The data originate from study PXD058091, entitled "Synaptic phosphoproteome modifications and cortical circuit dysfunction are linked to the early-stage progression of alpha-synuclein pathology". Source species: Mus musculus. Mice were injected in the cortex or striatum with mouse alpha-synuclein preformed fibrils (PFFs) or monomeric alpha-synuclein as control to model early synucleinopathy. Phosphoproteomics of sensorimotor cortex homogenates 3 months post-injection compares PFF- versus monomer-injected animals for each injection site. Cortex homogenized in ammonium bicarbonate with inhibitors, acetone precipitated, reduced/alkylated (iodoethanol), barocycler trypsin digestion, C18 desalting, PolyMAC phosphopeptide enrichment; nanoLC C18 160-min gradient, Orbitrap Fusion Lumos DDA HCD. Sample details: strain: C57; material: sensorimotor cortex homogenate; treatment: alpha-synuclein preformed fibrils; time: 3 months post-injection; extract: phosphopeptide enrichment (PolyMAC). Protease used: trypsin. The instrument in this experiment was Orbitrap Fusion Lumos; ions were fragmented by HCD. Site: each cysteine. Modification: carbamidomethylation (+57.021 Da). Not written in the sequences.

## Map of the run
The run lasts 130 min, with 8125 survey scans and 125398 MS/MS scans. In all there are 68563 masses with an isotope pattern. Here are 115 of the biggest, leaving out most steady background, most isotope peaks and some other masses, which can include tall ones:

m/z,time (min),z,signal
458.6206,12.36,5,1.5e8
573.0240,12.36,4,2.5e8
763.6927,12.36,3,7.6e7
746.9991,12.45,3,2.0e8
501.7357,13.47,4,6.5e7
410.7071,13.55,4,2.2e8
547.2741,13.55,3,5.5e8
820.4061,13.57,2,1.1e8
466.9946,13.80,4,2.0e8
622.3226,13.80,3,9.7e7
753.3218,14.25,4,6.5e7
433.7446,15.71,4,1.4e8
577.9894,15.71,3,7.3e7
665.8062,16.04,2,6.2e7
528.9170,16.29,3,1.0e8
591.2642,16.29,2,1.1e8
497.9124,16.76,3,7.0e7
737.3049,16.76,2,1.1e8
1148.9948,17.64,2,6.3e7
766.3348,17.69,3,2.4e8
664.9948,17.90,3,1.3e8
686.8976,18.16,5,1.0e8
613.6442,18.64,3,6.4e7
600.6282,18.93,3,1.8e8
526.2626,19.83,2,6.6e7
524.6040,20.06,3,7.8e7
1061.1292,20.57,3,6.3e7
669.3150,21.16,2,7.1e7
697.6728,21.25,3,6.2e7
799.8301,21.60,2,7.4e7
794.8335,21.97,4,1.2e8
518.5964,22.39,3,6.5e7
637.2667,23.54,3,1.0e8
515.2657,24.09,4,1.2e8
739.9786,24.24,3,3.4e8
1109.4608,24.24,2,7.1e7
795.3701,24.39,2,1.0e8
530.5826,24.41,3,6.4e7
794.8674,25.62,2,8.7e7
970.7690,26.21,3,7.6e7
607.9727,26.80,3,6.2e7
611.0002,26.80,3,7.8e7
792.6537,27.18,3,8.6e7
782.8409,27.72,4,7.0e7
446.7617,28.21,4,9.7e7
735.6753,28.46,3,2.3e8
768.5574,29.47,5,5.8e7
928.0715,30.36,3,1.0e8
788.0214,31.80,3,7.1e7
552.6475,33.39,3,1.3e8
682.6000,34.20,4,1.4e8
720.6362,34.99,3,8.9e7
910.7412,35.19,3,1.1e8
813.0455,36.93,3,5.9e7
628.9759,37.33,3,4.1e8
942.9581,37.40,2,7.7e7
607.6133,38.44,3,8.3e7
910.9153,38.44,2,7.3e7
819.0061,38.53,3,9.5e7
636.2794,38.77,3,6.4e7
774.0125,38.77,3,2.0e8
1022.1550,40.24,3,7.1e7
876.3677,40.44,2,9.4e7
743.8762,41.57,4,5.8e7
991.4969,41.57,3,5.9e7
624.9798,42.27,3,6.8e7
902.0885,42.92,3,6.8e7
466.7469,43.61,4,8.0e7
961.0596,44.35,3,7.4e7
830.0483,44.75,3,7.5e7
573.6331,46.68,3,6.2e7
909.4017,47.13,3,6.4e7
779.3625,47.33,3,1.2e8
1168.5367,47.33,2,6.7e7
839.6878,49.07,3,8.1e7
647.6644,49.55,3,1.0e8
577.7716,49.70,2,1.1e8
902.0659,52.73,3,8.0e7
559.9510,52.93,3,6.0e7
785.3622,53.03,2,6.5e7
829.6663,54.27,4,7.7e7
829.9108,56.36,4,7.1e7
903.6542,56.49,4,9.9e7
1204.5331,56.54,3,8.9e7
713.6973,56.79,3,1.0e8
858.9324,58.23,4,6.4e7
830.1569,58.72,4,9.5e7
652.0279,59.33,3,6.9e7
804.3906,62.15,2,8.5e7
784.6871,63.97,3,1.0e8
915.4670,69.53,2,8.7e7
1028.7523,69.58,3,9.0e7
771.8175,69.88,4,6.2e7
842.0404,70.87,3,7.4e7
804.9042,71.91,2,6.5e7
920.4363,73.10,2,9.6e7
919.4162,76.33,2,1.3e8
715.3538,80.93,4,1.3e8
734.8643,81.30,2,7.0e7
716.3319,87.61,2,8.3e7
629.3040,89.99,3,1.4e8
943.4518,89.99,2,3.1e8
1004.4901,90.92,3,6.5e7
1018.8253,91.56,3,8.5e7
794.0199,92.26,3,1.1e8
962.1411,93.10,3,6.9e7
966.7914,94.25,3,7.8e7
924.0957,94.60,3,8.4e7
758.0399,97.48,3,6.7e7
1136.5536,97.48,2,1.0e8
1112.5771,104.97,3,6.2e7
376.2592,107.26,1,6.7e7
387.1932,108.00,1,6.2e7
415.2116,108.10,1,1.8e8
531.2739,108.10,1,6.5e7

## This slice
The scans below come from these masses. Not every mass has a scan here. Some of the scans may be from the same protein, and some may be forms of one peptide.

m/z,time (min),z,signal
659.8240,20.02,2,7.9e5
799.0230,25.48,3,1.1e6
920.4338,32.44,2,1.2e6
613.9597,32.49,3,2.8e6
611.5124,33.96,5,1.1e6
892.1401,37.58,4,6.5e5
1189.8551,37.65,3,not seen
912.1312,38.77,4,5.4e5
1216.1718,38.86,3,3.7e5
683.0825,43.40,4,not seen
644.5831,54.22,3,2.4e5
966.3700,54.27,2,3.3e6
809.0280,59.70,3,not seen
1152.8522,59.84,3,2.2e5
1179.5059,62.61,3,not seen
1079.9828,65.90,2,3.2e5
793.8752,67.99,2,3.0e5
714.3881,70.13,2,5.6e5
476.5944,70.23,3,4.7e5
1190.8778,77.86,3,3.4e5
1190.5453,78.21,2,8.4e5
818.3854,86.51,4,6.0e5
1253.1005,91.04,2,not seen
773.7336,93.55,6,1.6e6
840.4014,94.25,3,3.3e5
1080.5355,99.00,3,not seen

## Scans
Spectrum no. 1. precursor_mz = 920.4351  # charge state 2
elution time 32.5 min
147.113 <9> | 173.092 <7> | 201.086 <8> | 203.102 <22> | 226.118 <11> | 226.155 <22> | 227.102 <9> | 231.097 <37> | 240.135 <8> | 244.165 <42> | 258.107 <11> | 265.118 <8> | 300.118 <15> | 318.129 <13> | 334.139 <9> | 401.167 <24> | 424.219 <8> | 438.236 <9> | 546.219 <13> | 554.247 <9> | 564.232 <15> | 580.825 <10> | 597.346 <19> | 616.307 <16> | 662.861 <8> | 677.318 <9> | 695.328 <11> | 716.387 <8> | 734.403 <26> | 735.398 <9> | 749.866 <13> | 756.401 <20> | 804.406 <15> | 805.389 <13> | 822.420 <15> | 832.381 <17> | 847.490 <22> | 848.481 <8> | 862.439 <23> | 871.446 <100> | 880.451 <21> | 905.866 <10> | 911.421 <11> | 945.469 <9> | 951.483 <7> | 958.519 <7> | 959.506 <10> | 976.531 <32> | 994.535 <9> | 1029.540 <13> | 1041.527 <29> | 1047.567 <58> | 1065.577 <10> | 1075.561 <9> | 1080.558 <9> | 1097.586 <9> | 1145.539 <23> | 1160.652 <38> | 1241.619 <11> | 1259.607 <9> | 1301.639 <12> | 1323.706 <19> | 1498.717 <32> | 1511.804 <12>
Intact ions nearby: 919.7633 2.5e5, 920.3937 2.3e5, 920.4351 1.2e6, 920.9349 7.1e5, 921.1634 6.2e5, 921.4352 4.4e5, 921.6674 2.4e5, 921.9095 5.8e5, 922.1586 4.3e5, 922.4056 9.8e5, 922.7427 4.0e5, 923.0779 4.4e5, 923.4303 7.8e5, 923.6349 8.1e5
Identified fragments: 147.113: y1 | 244.165: y2 | 832.381: y6 | 945.469: y7 | 805.389: y13++ | 231.097: b2 | 318.129: b3 | 695.328: b6 | 1145.539: b10 | 1301.639: b11 | 226.155: y2-H2O | 597.346: y5-H3PO4 | 734.403: y6-H3PO4 | 847.490: y7-H3PO4 | 976.531: y8-H3PO4 | 1047.567: y9-H3PO4 | 1160.652: y10-H3PO4 | 580.825: y10-H3PO4++ | 1323.706: y11-H3PO4 | 1511.804: y13-H3PO4 | 756.401: y13-H3PO4++ | 300.118: b3-H2O | 401.167: b4-H2O | 564.232: b5-H2O | 677.318: b6-H2O | 1498.717: b13-H3PO4 | 749.866: b13-H3PO4++ | 203.102: a2 | 871.446: prec-H3PO4++ | 911.421: prec-H2O++ | 173.092: internal-AE-CO | 201.086: internal-AE | 265.118: internal-TY
Interpretation: TESTYLAEIHRQS[+79.9663]PK
Match confidence: firm, 99%
Other possibilities: none found

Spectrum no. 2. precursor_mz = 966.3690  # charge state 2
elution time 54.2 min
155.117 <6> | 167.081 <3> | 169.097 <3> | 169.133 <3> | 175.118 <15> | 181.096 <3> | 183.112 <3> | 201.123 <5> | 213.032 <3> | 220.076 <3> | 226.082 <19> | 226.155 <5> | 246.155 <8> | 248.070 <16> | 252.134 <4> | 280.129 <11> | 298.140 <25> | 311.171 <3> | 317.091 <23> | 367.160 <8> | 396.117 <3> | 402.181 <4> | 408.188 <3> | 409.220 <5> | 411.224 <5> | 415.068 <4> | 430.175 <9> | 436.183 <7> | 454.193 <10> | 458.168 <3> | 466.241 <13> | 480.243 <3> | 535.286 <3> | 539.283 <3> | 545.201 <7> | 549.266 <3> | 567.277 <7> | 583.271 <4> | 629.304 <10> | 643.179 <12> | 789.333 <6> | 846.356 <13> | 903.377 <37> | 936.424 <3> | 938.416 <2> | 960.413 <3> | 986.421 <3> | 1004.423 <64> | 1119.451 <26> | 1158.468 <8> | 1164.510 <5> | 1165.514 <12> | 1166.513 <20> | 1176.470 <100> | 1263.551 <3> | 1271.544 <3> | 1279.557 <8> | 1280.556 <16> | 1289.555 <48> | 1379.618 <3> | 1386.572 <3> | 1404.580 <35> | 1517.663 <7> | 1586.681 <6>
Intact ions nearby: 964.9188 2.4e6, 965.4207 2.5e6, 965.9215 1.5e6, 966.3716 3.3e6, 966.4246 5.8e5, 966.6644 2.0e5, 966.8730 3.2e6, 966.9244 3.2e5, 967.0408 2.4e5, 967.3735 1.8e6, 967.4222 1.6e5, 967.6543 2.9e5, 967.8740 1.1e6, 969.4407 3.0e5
Identified fragments: 175.118: y1 | 246.155: y2 | 409.220: y3 | 466.241: y4 | 629.304: y5 | 789.333: y6 | 846.356: y7 | 903.377: y8 | 1004.423: y9 | 1119.451: y10 | 1176.470: y11 | 1289.555: y12 | 1404.580: y13 | 1517.663: y14 | 248.070: b2 | 415.068: b3 | 643.179: b5 | 986.421: y9-H2O | 1158.468: y11-H2O | 1271.544: y12-H2O | 1386.572: y13-H2O | 1586.681: y15-H3PO4 | 317.091: b3-H3PO4 | 430.175: b4-H3PO4 | 545.201: b5-H3PO4 | 220.076: a2 | 396.117: internal-S[+79.9663]LD
Interpretation: SCS[+79.9663]LDLGDTGGCYGYAR
Match confidence: firm, 99%
Other possibilities: none found

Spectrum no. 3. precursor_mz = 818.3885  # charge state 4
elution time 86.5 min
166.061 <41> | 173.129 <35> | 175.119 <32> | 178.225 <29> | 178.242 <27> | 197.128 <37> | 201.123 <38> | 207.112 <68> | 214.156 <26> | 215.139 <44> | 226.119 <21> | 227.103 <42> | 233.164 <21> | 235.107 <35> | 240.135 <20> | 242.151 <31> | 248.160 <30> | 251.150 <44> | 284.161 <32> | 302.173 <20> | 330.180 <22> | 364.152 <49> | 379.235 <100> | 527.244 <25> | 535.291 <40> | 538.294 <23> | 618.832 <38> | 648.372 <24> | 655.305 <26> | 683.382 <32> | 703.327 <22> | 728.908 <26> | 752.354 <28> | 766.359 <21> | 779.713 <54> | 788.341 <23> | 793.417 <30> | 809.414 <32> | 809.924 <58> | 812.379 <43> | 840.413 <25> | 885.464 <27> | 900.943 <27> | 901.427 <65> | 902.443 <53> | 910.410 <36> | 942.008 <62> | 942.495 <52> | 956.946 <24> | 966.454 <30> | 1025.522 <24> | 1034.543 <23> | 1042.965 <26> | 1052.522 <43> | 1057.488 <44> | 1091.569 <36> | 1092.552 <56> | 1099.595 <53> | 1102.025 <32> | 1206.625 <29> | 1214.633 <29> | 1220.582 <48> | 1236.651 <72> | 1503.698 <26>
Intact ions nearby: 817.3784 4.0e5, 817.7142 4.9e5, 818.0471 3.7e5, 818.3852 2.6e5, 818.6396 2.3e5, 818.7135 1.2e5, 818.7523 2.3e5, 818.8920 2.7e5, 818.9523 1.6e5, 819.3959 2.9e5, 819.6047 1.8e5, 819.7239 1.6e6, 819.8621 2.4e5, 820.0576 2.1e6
Identified fragments: 175.119: y1 | 728.908: y13++ | 793.417: y14++ | 942.008: y17++ | 1025.522: y18++ | 235.107: b2 | 364.152: b3 | 1091.569: y20-H3PO4++ | 207.112: a2
Interpretation: AYEAVSIEQDDS[+79.9663]PSLELGRDHSFIATIAR
Match confidence: tentative, 55%
Other possibilities: AYEAVS[+79.9663]IEQDDSPSLELGRDHSFIATIAR - speculative, 30%

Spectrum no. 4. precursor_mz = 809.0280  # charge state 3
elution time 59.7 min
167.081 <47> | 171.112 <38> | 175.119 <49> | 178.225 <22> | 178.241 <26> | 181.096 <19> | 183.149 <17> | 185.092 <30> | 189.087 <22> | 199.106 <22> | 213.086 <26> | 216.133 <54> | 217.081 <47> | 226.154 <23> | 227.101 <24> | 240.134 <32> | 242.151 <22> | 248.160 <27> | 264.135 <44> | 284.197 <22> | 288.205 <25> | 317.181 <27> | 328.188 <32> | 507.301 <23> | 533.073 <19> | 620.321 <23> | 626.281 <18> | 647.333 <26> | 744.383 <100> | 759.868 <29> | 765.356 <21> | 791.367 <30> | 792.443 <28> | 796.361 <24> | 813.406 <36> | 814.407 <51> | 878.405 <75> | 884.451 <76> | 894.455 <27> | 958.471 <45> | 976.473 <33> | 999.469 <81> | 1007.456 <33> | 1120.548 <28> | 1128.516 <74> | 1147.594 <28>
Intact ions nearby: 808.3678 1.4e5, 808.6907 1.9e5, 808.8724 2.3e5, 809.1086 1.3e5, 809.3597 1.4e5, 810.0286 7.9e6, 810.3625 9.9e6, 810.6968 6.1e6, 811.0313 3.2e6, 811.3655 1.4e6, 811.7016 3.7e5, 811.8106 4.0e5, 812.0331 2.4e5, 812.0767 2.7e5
Identified fragments: none made
Interpretation: unidentified

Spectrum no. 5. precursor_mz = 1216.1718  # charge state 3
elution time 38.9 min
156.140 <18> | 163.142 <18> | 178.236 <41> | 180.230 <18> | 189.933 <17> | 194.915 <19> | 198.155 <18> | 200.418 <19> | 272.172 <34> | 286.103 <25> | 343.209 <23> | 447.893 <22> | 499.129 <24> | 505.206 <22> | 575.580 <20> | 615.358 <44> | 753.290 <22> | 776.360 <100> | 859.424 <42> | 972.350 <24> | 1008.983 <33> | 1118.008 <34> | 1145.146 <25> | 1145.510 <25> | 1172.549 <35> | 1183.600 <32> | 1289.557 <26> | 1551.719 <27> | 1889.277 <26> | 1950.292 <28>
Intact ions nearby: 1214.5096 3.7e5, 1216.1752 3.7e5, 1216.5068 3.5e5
Identified fragments: 272.172: y2 | 343.209: y3 | 615.358: y6 | 859.424: y8 | 1551.719: y14 | 776.360: y14++ | 1008.983: y19++ | 286.103: b3-H2O
Interpretation: TDSFSNTASS[+79.9663]PDATS[+79.9663]PTGPLPSDQHQEDSGKAPR via the M+1 peak
Match confidence: speculative, 10%
Other possibilities: TDS[+79.9663]FSNTASSPDATS[+79.9663]PTGPLPSDQHQEDSGKAPR via the M+1 peak - speculative, 10%; TDS[+79.9663]FSNTASS[+79.9663]PDATSPTGPLPSDQHQEDSGKAPR via the M+1 peak - speculative, 5%

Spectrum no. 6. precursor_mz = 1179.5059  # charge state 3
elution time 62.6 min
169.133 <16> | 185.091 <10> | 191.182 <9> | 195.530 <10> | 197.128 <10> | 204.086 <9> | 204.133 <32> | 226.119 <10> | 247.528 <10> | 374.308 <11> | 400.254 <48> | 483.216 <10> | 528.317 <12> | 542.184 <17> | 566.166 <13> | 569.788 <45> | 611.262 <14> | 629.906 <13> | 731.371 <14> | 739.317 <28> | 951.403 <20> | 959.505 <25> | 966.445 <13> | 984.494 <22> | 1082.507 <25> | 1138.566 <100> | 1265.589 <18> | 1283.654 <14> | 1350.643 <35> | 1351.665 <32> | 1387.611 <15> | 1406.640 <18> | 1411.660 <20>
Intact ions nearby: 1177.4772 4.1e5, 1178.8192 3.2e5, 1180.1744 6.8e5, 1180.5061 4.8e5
Identified fragments: 204.133: y2 | 400.254: y4 | 528.317: y5 | 984.494: y9 | 1138.566: y11 | 569.788: y11++ | 1350.643: y13 | 966.445: y19-NH3++ | 542.184: b6-H3PO4 | 169.133: internal-PV-CO | 185.091: internal-PS | 197.128: internal-PV | 226.119: internal-QP | 611.262: internal-PGPCAQ
Interpretation: DGS[+79.9663]GENLAAS[+79.9663]QERLPSDGELPDPGPCAQQPVGK
Match confidence: speculative, 25%
Other possibilities: DGS[+79.9663]GENLAASQERLPS[+79.9663]DGELPDPGPCAQQPVGK - speculative, 25%; DGSGENLAAS[+79.9663]QERLPS[+79.9663]DGELPDPGPCAQQPVGK - speculative, 5%

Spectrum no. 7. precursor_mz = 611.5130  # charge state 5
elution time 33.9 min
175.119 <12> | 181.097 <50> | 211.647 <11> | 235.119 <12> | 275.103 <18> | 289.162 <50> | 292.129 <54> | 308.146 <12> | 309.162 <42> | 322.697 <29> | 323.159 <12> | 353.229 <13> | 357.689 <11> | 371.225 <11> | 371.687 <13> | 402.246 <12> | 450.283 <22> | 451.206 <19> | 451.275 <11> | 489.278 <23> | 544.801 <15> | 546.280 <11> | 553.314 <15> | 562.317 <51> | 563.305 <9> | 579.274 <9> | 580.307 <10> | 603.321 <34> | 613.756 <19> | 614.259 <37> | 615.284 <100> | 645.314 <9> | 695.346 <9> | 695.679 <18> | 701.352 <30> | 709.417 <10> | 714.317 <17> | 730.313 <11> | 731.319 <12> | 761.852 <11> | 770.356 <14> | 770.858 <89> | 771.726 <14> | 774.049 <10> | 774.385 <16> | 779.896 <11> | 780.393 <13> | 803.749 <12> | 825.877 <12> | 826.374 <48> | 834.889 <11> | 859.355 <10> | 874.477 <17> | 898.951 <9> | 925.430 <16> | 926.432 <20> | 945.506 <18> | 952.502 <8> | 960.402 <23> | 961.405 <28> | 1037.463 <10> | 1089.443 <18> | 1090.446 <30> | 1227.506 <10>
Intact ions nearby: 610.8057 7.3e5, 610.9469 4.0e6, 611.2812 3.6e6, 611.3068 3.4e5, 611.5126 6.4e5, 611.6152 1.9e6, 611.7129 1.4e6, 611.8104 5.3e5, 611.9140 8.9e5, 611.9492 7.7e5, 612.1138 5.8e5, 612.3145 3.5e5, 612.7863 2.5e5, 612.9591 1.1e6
Identified fragments: 175.119: y1 | 289.162: y2 | 402.246: y3 | 489.278: y4 | 603.321: y5 | 874.477: y8 | 945.506: y9 | 779.896: y14++ | 898.951: y16++ | 701.352: y19+++ | 803.749: y22+++ | 451.206: b3 | 645.314: b5 | 323.159: b5++ | 371.687: b6++ | 952.502: b8 | 353.229: b3-H3PO4 | 450.283: b4-H3PO4 | 322.697: b6-H3PO4++ | 371.225: b7-H3PO4++ | 780.393: y14++ iso1
Interpretation: LRT[+79.9663]PPPPLPHAHTPNQHHAASINSLNR
Match confidence: firm, 99%
Other possibilities: none found
Looks chimeric with: YQLSIHETEDPNDNR (3+, m/z 610.95): 292.129: b2 | 615.284: y5 | 730.313: y6 | 859.355: y7 | 960.402: y8 | 1089.443: y9

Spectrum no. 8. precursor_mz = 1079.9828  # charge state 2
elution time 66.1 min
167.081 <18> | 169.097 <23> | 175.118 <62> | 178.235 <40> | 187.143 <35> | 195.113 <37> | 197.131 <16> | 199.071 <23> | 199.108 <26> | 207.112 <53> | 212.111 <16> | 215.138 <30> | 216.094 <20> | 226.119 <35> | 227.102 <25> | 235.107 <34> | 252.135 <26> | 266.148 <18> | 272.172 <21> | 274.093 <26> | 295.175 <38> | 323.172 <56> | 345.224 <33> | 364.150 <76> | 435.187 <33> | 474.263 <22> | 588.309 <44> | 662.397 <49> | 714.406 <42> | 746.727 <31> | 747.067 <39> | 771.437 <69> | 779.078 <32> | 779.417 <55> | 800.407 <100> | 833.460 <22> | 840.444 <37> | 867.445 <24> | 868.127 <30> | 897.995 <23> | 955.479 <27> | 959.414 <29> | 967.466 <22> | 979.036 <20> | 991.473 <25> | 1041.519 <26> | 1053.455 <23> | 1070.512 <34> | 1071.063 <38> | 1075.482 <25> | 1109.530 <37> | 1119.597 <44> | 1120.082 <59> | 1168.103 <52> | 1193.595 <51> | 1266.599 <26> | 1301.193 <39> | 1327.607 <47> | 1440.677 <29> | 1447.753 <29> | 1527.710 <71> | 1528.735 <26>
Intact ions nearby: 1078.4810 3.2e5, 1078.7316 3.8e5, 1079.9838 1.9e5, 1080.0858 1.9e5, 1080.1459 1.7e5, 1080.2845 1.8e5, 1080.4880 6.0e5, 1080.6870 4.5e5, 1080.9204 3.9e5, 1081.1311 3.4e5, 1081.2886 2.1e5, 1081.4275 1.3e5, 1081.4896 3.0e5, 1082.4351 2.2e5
Identified fragments: 175.118: y1 | 345.224: y3 | 474.263: y4 | 771.437: y7 | 1053.455: y9 | 235.107: b2 | 364.150: b3 | 435.187: b4 | 991.473: b9 | 840.444: y8-H3PO4 | 955.479: y9-H3PO4 | 1070.512: y10-H3PO4 | 1327.607: y12-H3PO4 | 1440.677: y13-H3PO4 | 1527.710: y14-H3PO4 | 207.112: a2
Interpretation: AYEAVSIEQDDS[+79.9663]PSLELGR
Match confidence: firm, 98%
Other possibilities: none found

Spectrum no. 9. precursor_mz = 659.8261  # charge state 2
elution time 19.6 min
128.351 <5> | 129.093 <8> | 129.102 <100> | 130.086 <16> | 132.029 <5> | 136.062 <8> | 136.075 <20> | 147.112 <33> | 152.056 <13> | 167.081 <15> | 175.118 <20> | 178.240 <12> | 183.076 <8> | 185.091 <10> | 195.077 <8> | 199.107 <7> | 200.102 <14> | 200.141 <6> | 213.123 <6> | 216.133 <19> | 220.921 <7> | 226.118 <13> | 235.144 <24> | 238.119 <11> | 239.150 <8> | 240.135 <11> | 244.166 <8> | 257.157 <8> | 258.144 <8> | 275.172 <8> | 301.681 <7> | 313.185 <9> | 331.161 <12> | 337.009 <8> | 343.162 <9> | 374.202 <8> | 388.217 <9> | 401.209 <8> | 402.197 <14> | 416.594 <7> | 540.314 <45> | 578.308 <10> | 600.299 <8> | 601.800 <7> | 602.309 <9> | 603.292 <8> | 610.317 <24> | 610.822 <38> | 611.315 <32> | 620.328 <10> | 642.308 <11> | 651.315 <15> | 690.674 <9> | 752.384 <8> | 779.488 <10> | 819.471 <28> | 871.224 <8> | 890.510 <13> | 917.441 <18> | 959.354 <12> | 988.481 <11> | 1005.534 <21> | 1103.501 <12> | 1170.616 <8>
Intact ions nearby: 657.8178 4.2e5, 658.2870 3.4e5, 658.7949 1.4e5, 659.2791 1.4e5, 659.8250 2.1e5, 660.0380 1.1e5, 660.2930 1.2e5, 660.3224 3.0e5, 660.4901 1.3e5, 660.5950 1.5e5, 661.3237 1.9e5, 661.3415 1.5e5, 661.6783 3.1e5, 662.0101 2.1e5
Identified fragments: 147.112: y1 | 275.172: y2 | 540.314: y5 | 917.441: y8 | 988.481: y9 | 1103.501: y10 | 216.133: b2 | 331.161: b3 | 402.197: b4 | 129.102: y1-H2O | 130.086: y1-NH3 | 258.144: y2-NH3 | 819.471: y8-H3PO4 | 890.510: y9-H3PO4 | 1005.534: y10-H3PO4 | 199.107: b2-NH3 | 374.202: a4 | 651.315: prec-NH3++
Interpretation: SKDAPIS[+79.9663]PPAQK
Match confidence: firm, 99%
Other possibilities: none found

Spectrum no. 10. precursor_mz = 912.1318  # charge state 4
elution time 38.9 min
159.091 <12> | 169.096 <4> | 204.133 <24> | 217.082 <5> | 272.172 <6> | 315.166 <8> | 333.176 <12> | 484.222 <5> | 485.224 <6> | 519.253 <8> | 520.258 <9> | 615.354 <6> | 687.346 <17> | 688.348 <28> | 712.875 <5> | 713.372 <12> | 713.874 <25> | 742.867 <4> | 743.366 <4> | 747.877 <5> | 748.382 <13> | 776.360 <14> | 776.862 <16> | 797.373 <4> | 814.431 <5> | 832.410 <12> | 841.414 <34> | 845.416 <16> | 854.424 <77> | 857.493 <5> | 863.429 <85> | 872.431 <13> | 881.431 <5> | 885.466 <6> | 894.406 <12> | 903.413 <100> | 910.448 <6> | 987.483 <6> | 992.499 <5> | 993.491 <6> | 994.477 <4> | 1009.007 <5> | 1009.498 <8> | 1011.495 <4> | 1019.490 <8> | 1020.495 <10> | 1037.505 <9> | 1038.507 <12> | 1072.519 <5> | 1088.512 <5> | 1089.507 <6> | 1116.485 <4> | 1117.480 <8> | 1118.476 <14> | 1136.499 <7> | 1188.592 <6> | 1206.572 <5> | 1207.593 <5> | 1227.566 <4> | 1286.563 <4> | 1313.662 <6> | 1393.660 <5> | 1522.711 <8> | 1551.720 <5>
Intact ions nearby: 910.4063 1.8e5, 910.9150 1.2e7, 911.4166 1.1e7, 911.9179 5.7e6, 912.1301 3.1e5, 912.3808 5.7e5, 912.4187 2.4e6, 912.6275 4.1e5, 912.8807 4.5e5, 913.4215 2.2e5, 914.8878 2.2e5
Identified fragments: 272.172: y2 | 615.354: y6 | 987.483: y9 | 1551.720: y14 | 776.360: y14++ | 881.431: y16++ | 1009.007: y19++ | 217.082: b2 | 841.414: y8-H2O | 872.431: y16-H2O++ | 776.862: y14++ iso1
Interpretation: TDSFSNTASS[+79.9663]PDATS[+79.9663]PTGPLPSDQHQEDSGKAPR
Match confidence: speculative, 10%
Other possibilities: TDSFS[+79.9663]NTASSPDATS[+79.9663]PTGPLPSDQHQEDSGKAPR - speculative, 5%; TDS[+79.9663]FSNTASSPDATS[+79.9663]PTGPLPSDQHQEDSGKAPR - speculative, 5%; TDSFS[+79.9663]NTASS[+79.9663]PDATSPTGPLPSDQHQEDSGKAPR - speculative, 5%

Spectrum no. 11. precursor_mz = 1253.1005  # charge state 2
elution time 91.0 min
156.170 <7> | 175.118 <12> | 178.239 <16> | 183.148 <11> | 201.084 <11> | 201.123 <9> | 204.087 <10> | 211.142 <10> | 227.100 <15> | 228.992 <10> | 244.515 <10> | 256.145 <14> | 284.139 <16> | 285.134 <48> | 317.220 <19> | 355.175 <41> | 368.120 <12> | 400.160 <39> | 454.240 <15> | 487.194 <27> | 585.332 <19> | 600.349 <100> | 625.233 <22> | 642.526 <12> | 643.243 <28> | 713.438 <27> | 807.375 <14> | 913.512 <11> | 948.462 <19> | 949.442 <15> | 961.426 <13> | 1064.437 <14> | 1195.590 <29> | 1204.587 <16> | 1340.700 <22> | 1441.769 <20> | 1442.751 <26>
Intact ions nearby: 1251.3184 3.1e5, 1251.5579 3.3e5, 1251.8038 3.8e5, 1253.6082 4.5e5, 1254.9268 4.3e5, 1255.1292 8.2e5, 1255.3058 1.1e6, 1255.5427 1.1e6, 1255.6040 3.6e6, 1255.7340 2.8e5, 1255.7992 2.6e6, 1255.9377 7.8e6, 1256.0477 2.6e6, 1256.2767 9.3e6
Identified fragments: 317.220: y3 | 600.349: y5 | 713.438: y6 | 913.512: y8 | 1441.769: y14 | 285.134: b2 | 400.160: b3 | 487.194: b4 | 1064.437: b9 | 643.243: b6-H3PO4 | 183.148: internal-PL-CO | 211.142: internal-PL | 256.145: internal-PW-CO | 284.139: internal-PW | 355.175: internal-PWA
Interpretation: FHDSSS[+79.9663]PLLTSGPSVAELPWAVK
Match confidence: fair, 75%
Other possibilities: FHDSS[+79.9663]SPLLTSGPSVAELPWAVK - speculative, 15%

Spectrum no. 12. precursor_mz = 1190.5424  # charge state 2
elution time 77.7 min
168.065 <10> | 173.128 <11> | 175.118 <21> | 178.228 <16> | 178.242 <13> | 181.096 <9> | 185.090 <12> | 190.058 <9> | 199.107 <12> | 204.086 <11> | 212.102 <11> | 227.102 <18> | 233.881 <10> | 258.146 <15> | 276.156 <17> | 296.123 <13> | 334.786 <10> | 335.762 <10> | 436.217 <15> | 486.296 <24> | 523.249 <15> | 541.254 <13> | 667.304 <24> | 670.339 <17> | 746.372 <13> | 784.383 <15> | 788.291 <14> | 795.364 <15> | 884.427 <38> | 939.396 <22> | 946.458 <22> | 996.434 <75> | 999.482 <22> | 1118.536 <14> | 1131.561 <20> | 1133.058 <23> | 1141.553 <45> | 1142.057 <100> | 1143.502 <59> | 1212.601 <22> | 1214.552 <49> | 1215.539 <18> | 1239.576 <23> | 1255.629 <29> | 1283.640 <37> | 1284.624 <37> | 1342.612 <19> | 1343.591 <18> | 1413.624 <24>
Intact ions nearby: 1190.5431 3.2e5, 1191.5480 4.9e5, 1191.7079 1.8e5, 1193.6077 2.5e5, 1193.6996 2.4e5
Identified fragments: 175.118: y1 | 436.217: y4 | 523.249: y5 | 667.304: y7 | 795.364: y8 | 939.396: y10 | 996.434: y11 | 1143.502: y12 | 1214.552: y13 | 1342.612: y14 | 1413.624: y15
Interpretation: PAPSAQQTWAQAFGGSQGSSSSSR
Match confidence: good, 90%
Other possibilities: none found

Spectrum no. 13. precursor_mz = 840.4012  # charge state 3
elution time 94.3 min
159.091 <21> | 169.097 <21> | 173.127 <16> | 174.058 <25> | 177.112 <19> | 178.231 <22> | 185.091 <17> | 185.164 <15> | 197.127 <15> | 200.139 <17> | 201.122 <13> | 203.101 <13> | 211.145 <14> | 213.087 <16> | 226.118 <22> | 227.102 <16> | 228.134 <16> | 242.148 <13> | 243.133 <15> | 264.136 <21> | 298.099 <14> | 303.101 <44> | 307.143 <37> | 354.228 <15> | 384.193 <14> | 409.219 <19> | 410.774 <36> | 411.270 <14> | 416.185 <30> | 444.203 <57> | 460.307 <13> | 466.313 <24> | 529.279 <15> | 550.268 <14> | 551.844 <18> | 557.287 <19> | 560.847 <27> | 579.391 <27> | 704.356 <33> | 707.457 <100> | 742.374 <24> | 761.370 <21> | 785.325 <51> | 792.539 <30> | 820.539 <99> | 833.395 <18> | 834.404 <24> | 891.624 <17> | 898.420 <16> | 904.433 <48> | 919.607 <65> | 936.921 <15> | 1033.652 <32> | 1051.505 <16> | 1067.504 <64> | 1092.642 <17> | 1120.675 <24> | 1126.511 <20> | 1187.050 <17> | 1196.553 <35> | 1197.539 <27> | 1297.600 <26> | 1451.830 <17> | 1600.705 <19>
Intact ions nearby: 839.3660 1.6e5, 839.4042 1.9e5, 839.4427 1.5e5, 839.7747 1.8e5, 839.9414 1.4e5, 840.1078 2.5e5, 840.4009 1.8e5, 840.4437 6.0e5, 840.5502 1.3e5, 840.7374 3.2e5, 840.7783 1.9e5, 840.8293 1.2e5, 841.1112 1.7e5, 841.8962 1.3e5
Identified fragments: 409.219: y3 | 785.325: y6 | 898.420: y7 | 174.058: b1 | 303.101: b2 | 416.185: b3 | 834.404: prec-H2O+++
Interpretation: [+42.0106]-MELLSTPHSIEINNITCDSFR
Match confidence: good, 90%
Other possibilities: none found

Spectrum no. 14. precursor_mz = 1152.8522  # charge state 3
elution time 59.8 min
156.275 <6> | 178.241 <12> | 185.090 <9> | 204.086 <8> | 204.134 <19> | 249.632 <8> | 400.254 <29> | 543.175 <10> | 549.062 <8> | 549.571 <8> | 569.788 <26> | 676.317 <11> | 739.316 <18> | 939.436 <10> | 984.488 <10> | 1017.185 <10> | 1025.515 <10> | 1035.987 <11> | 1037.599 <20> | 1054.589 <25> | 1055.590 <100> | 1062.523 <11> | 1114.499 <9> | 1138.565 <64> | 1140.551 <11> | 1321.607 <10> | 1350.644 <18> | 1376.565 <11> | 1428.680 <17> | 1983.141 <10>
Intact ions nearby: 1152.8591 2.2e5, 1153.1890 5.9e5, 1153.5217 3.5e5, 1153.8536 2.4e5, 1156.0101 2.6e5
Identified fragments: 204.134: y2 | 400.254: y4 | 984.488: y9 | 1138.565: y11 | 569.788: y11++ | 1350.644: y13 | 1321.607: y24++ | 1114.499: y32+++ | 1428.680: b14 | 543.175: b6-NH3
Interpretation: DGSGENLAASQERLPS[+79.9663]DGELPDPGPCAQQPVGK
Match confidence: tentative, 45%
Other possibilities: DGSGENLAAS[+79.9663]QERLPSDGELPDPGPCAQQPVGK - speculative, 10%; DGS[+79.9663]GENLAASQERLPSDGELPDPGPCAQQPVGK - speculative, 5%

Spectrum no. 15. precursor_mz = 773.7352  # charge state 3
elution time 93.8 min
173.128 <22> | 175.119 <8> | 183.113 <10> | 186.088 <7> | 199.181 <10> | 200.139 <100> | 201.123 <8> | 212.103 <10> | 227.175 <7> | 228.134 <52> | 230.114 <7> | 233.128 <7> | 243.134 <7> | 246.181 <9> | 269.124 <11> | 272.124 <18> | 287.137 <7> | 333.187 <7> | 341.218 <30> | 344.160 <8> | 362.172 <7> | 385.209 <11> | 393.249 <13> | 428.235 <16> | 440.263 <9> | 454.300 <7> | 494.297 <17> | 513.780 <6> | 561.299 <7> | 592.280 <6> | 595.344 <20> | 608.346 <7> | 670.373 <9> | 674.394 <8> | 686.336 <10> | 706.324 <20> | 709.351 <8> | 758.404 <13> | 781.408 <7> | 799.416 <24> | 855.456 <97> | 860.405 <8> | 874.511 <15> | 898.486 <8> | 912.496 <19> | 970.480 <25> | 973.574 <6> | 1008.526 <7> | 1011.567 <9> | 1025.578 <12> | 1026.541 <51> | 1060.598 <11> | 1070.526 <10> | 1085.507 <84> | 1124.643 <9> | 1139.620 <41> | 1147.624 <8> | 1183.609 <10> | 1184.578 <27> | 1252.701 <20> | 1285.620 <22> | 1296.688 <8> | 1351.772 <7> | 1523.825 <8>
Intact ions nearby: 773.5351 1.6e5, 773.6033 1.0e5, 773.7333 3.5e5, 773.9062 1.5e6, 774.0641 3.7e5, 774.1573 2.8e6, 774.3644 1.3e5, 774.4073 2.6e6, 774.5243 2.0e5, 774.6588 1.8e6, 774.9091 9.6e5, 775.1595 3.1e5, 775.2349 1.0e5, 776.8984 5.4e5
Identified fragments: 175.119: y1 | 674.394: y5 | 874.511: y7 | 973.574: y8 | 1060.598: y9 | 1147.624: y10 | 706.324: b6 | 860.405: b8 | 440.263: b4-H3PO4 | 608.346: b6-H3PO4
Interpretation: RTS[+79.9663]LPAPGPNTSSVSLWSILR
Match confidence: fair, 65%
Other possibilities: RT[+79.9663]SLPAPGPNTSSVSLWSILR - speculative, 25%
Looks chimeric with: NIILEEGKEILVGDVGQTVDDPYTTFVK (4+, m/z 773.91): 228.134: b2 | 246.181: y2 | 341.218: b3 | 393.249: y3 | 454.300: b4 | 494.297: y4 | 595.344: y5 | 758.404: y6 | 855.456: y7 | 970.480: y8 | 1026.541: b9 | 1085.507: y9 | 1139.620: b10 | 1184.578: y10 | 1252.701: b11 | 1285.620: y11 | 1351.772: b12 | 1523.825: b14

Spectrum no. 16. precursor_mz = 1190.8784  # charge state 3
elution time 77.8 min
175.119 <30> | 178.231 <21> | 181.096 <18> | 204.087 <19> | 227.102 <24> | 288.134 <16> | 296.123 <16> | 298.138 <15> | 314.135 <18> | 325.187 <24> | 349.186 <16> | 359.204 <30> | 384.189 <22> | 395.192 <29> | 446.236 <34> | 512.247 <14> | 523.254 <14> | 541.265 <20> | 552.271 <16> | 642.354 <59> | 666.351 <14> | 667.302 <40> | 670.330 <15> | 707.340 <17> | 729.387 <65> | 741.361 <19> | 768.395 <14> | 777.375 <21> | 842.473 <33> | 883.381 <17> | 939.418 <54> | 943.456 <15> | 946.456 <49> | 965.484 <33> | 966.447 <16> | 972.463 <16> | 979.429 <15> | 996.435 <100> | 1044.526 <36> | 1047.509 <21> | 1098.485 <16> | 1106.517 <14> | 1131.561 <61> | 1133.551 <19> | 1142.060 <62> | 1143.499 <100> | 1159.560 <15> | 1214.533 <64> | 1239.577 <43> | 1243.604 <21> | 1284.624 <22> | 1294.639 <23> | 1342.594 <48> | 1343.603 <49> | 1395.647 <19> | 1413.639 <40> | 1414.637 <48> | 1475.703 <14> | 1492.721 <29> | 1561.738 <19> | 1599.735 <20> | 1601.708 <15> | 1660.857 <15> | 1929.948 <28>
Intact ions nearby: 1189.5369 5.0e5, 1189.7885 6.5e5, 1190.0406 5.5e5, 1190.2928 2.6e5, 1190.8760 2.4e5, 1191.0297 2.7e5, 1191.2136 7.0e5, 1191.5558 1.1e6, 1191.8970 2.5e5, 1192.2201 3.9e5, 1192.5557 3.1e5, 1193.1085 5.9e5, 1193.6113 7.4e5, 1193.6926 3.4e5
Identified fragments: 175.119: y1 | 349.186: y3 | 523.254: y5 | 667.302: y7 | 939.418: y10 | 996.435: y11 | 1143.499: y12 | 1214.533: y13 | 1342.594: y14 | 1413.639: y15 | 1599.735: y16 | 1106.517: y22++ | 1601.708: y31++ | 1395.647: y15-H2O | 666.351: b7-H2O | 296.123: internal-PES-H2O | 298.138: internal-APE | 314.135: internal-PES | 384.189: internal-PSAQ | 512.247: internal-PSAQQ | 541.265: internal-PESVQ | 1343.603: y14 iso1 | 1414.637: y15 iso1
Interpretation: SLAPESVQTT[+79.9663]PPAPSAQQTWAQAFGGSQGSSSSSR
Match confidence: speculative, 30%
Other possibilities: SLAPES[+79.9663]VQTTPPAPSAQQTWAQAFGGSQGSSSSSR - speculative, 30%; S[+79.9663]LAPESVQTTPPAPSAQQTWAQAFGGSQGSSSSSR - speculative, 25%; SLAPESVQT[+79.9663]TPPAPSAQQTWAQAFGGSQGSSSSSR - speculative, 10%

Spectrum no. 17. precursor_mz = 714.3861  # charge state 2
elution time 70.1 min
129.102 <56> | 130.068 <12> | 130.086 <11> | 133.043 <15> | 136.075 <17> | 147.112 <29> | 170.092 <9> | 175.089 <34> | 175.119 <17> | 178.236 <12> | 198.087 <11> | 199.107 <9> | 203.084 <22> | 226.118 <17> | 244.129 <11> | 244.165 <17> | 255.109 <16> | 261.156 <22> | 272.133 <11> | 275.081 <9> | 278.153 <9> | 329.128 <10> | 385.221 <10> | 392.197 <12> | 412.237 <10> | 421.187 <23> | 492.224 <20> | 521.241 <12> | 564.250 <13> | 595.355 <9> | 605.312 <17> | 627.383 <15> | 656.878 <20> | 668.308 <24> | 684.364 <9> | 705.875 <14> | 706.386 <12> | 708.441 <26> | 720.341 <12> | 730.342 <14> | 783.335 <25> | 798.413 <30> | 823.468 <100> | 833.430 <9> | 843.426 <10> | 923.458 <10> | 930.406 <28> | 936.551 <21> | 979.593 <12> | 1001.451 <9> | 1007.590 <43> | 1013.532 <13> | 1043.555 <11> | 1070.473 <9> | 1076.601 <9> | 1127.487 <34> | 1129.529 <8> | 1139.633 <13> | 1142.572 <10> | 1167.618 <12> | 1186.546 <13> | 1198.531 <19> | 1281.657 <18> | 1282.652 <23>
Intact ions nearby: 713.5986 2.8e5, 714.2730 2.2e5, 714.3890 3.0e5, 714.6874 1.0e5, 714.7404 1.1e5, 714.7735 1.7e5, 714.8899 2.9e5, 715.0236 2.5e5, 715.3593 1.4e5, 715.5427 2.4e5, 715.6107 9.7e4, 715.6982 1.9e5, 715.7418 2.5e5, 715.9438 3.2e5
Identified fragments: 147.112: y1 | 261.156: y2 | 421.187: y3 | 492.224: y4 | 605.312: y5 | 720.341: y6 | 833.430: y7 | 1043.555: y9 | 656.878: y11++ | 272.133: b2 | 385.221: b3 | 595.355: b5 | 708.441: b6 | 823.468: b7 | 412.237: b7++ | 936.551: b8 | 1007.590: b9 | 1167.618: b10 | 1281.657: b11 | 129.102: y1-H2O | 130.086: y1-NH3 | 244.129: y2-NH3 | 255.109: b2-NH3 | 979.593: a9 | 1139.633: a10 | 705.875: prec-NH3++ | 275.081: internal-CN | 133.043: Imm-C(cam) | 1282.652: b11 iso1
Interpretation: DRLPLLDIACNK
Match confidence: firm, 99%
Other possibilities: none found

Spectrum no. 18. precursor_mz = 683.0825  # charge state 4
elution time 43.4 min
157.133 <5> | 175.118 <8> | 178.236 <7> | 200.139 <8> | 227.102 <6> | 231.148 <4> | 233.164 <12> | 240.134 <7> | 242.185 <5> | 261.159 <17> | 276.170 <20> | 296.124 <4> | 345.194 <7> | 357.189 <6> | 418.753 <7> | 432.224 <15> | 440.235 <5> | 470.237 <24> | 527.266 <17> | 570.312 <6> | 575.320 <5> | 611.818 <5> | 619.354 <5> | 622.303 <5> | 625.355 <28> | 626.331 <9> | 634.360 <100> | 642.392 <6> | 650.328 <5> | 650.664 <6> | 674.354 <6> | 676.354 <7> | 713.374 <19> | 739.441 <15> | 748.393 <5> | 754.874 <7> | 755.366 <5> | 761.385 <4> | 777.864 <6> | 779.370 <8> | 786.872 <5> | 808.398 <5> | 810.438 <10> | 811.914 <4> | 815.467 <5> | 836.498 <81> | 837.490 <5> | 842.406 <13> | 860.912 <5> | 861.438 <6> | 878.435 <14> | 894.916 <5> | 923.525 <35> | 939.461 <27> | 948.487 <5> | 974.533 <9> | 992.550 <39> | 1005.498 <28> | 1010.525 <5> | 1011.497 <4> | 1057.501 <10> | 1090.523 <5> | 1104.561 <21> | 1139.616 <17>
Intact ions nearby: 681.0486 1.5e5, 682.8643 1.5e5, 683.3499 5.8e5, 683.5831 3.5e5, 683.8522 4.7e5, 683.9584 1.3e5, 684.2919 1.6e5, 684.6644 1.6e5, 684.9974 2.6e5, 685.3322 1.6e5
Identified fragments: 175.118: y1 | 440.235: y3 | 527.266: y4 | 626.331: y5 | 713.374: y6 | 357.189: y6++ | 842.406: y7 | 939.461: y8 | 470.237: y8++ | 242.185: b2 | 754.874: b15-H3PO4++
Interpretation: LKQSASFGS[+79.9663]PVHSEALAPESVSHQR
Match confidence: tentative, 50%
Other possibilities: LKQS[+79.9663]ASFGSPVHSEALAPESVSHQR - speculative, 15%; LKQSASFGSPVHS[+79.9663]EALAPESVSHQR - speculative, 10%; LKQSAS[+79.9663]FGSPVHSEALAPESVSHQR - speculative, 10%

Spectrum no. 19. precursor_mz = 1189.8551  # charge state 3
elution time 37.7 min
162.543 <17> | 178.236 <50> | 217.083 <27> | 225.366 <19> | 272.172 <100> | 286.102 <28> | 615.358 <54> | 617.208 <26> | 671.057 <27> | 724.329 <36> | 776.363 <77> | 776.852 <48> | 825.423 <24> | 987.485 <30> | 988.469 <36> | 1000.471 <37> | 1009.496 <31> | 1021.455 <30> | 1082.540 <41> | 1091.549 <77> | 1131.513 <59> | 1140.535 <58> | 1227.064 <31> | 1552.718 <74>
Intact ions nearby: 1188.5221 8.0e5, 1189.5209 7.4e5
Identified fragments: 272.172: y2 | 615.358: y6 | 987.485: y9 | 776.363: y14++ | 217.083: b2 | 1000.471: y19-NH3++ | 286.102: b3-H2O
Interpretation: TDSFSNTASSPDATS[+79.9663]PTGPLPSDQHQEDSGKAPR via the M+2 peak
Match confidence: speculative, 15%
Other possibilities: TDSFSNTASS[+79.9663]PDATSPTGPLPSDQHQEDSGKAPR via the M+2 peak - speculative, 10%; TDS[+79.9663]FSNTASSPDATSPTGPLPSDQHQEDSGKAPR via the M+2 peak - speculative, 5%

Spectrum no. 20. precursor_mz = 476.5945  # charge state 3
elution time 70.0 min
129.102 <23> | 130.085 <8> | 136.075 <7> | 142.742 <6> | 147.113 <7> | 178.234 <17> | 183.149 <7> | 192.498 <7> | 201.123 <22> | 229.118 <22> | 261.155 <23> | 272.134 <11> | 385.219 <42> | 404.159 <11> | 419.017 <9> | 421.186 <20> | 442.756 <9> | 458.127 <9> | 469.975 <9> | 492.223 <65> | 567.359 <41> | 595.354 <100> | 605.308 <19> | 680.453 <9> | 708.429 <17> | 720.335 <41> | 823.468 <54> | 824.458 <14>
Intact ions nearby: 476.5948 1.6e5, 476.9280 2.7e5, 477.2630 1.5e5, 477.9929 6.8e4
Same neutral mass as scan 17, at another charge and at about the same time. The peaks in common include scan 17's b5, b7, y1, y2, y3, y4, y5 and y6.
Identified fragments: 147.113: y1 | 261.155: y2 | 421.186: y3 | 492.223: y4 | 605.308: y5 | 720.335: y6 | 272.134: b2 | 385.219: b3 | 595.354: b5 | 823.468: b7 | 129.102: y1-H2O | 130.085: y1-NH3 | 404.159: y3-NH3 | 567.359: a5 | 201.123: internal-LD-CO | 229.118: internal-LD
Interpretation: DRLPLLDIACNK
Match confidence: firm, 99%
Other possibilities: none found

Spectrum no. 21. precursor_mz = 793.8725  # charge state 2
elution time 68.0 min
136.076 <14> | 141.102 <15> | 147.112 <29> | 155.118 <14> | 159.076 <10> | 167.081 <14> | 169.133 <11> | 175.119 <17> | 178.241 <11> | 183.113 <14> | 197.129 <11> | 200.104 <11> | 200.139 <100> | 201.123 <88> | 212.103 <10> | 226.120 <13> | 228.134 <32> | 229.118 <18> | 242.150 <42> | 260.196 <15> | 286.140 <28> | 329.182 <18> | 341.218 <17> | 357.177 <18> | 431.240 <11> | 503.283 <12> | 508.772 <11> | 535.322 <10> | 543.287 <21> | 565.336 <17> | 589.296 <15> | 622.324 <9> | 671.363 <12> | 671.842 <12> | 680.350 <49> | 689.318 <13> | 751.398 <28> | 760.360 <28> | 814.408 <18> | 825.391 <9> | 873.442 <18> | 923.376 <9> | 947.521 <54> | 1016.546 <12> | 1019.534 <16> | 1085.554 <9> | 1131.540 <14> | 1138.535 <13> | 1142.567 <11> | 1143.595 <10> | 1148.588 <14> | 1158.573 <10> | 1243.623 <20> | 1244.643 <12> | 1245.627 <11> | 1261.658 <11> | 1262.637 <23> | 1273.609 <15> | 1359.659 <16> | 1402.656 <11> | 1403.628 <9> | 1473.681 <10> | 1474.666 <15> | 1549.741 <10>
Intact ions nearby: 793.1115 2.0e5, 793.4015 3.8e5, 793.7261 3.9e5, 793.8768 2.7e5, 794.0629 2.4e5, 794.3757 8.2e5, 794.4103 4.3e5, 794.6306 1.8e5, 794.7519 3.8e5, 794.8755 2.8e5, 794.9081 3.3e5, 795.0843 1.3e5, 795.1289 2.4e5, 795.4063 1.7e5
Identified fragments: 147.112: y1 | 260.196: y2 | 565.336: y5 | 680.350: y6 | 751.398: y7 | 947.521: y9 | 228.134: b2 | 329.182: b3 | 1016.546: y10-H3PO4 | 508.772: y10-H3PO4++ | 1261.658: y13-H3PO4 | 200.139: a2 | 286.140: internal-VAD
Interpretation: NITGSS[+79.9663]PVADFSAIK
Match confidence: good, 90%
Other possibilities: none found

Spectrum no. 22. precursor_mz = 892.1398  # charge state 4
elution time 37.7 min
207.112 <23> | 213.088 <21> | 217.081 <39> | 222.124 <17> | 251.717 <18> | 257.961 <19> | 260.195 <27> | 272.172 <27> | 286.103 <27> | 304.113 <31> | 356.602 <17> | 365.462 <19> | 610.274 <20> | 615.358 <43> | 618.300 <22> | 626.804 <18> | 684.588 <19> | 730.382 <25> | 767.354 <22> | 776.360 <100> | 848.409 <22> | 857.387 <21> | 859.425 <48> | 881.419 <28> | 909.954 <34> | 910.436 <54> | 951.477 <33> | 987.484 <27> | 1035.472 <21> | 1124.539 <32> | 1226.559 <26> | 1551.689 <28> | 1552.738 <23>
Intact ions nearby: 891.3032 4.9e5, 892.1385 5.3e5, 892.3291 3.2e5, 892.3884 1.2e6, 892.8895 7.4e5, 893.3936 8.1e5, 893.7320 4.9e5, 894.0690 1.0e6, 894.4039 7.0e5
Identified fragments: 272.172: y2 | 615.358: y6 | 730.382: y7 | 859.425: y8 | 987.484: y9 | 1124.539: y10 | 626.804: y11++ | 776.360: y14++ | 881.419: y16++ | 217.081: b2 | 304.113: b3 | 767.354: y14-H2O++ | 286.103: b3-H2O | 213.088: internal-PD
Interpretation: TDSFSNTASSPDATS[+79.9663]PTGPLPSDQHQEDSGKAPR
Match confidence: speculative, 35%
Other possibilities: TDSFSNTASS[+79.9663]PDATSPTGPLPSDQHQEDSGKAPR - speculative, 30%; TDSFSNTAS[+79.9663]SPDATSPTGPLPSDQHQEDSGKAPR - speculative, 5%; TDSFSNTASSPDAT[+79.9663]SPTGPLPSDQHQEDSGKAPR - speculative, 5%

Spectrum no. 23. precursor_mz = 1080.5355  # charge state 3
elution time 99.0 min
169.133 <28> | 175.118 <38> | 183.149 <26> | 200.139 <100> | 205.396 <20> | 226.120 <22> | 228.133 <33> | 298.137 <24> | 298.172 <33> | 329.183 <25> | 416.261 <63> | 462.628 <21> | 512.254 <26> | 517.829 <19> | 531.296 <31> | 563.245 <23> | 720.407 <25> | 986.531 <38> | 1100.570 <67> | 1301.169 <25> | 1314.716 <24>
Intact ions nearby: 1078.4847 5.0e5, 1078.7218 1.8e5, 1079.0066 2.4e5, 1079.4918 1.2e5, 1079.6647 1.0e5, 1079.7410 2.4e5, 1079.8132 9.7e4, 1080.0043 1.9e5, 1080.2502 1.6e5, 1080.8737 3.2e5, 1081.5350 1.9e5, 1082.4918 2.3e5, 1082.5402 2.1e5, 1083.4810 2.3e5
Identified fragments: 175.118: y1 | 416.261: y3 | 531.296: y4 | 986.531: y8 | 1100.570: y9 | 1314.716: y11 | 228.133: b2 | 329.183: b3 | 200.139: a2
Interpretation: NITGSS[+79.9663]PVADFSAIKELDTLNNEIVDLQR
Match confidence: tentative, 60%
Other possibilities: NITGSSPVADFS[+79.9663]AIKELDTLNNEIVDLQR - speculative, 15%; NITGS[+79.9663]SPVADFSAIKELDTLNNEIVDLQR - speculative, 10%

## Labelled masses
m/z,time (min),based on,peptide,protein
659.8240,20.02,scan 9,SKDAPIS[+79.9663]PPAQK,Arhgap25
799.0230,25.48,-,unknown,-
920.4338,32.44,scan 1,TESTYLAEIHRQS[+79.9663]PK,Gramd1b
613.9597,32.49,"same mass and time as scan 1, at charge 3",TESTYLAEIHRQS[+79.9663]PK,Gramd1b
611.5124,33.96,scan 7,LRT[+79.9663]PPPPLPHAHTPNQHHAASINSLNR,Tenm4
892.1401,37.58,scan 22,TDSFSNTASSPDATS[+79.9663]PTGPLPSDQHQEDSGKAPR (only a guess),"Arhgap25, if the peptide is right"
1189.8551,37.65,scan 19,TDSFSNTASSPDATS[+79.9663]PTGPLPSDQHQEDSGKAPR via the M+2 peak (only a guess),"Arhgap25, if the peptide is right"
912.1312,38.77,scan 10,TDSFSNTASS[+79.9663]PDATS[+79.9663]PTGPLPSDQHQEDSGKAPR (only a guess),"Arhgap25, if the peptide is right"
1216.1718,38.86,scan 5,TDSFSNTASS[+79.9663]PDATS[+79.9663]PTGPLPSDQHQEDSGKAPR via the M+1 peak (only a guess),"Arhgap25, if the peptide is right"
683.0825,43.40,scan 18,LKQSASFGS[+79.9663]PVHSEALAPESVSHQR (site uncertain),Bltp3a
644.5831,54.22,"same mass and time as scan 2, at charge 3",SCS[+79.9663]LDLGDTGGCYGYAR,Lrfn4
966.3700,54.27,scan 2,SCS[+79.9663]LDLGDTGGCYGYAR,Lrfn4
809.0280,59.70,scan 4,unknown,-
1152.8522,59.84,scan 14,DGSGENLAASQERLPS[+79.9663]DGELPDPGPCAQQPVGK (only a guess),"Bltp3a, if the peptide is right"
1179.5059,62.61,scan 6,DGS[+79.9663]GENLAAS[+79.9663]QERLPSDGELPDPGPCAQQPVGK (only a guess),"Bltp3a, if the peptide is right"
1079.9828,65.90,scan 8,AYEAVSIEQDDS[+79.9663]PSLELGR,Lrrtm4
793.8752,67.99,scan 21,NITGSS[+79.9663]PVADFSAIK,Eps15
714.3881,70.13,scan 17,DRLPLLDIACNK,Phyhip
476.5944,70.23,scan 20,DRLPLLDIACNK,Phyhip
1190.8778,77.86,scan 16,SLAPESVQTT[+79.9663]PPAPSAQQTWAQAFGGSQGSSSSSR (site uncertain),Bltp3a
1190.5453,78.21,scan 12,PAPSAQQTWAQAFGGSQGSSSSSR,Bltp3a
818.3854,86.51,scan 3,AYEAVSIEQDDS[+79.9663]PSLELGRDHSFIATIAR (site uncertain),Lrrtm4
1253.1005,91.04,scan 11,FHDSSS[+79.9663]PLLTSGPSVAELPWAVK (site uncertain),Eps15
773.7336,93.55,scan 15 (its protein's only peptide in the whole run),RTS[+79.9663]LPAPGPNTSSVSLWSILR (site uncertain),Osbpl3 (rests on one peptide)
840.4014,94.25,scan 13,[+42.0106]-MELLSTPHSIEINNITCDSFR,Phyhip
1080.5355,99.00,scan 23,NITGSS[+79.9663]PVADFSAIKELDTLNNEIVDLQR (site uncertain),Eps15

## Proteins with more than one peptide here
- Scans 3 and 8: 2 peptides of Leucine-rich repeat transmembrane neuronal protein 4 (Lrrtm4, Q80XG9). These scans cover residues 549-577 of its 590 residues.
- Scans 11, 21 and 23: 3 peptides of Epidermal growth factor receptor substrate 15 (Eps15, P42567). These scans cover residues 103-125 and 319-347 of its 897 residues.
- Scans 12, 16 and 18: 3 peptides of MKIAA4127 protein (Bltp3a, Q570Z6). These scans cover residues 354-388 and 822-846 of its 1510 residues. Scans 6 and 14 may belong here too.
- Scans 13, 17 and 20: 2 peptides of Phytanoyl-CoA hydroxylase-interacting protein (Phyhip, Q8K0S0). These scans cover residues 1-21 and 252-263 of its 330 residues.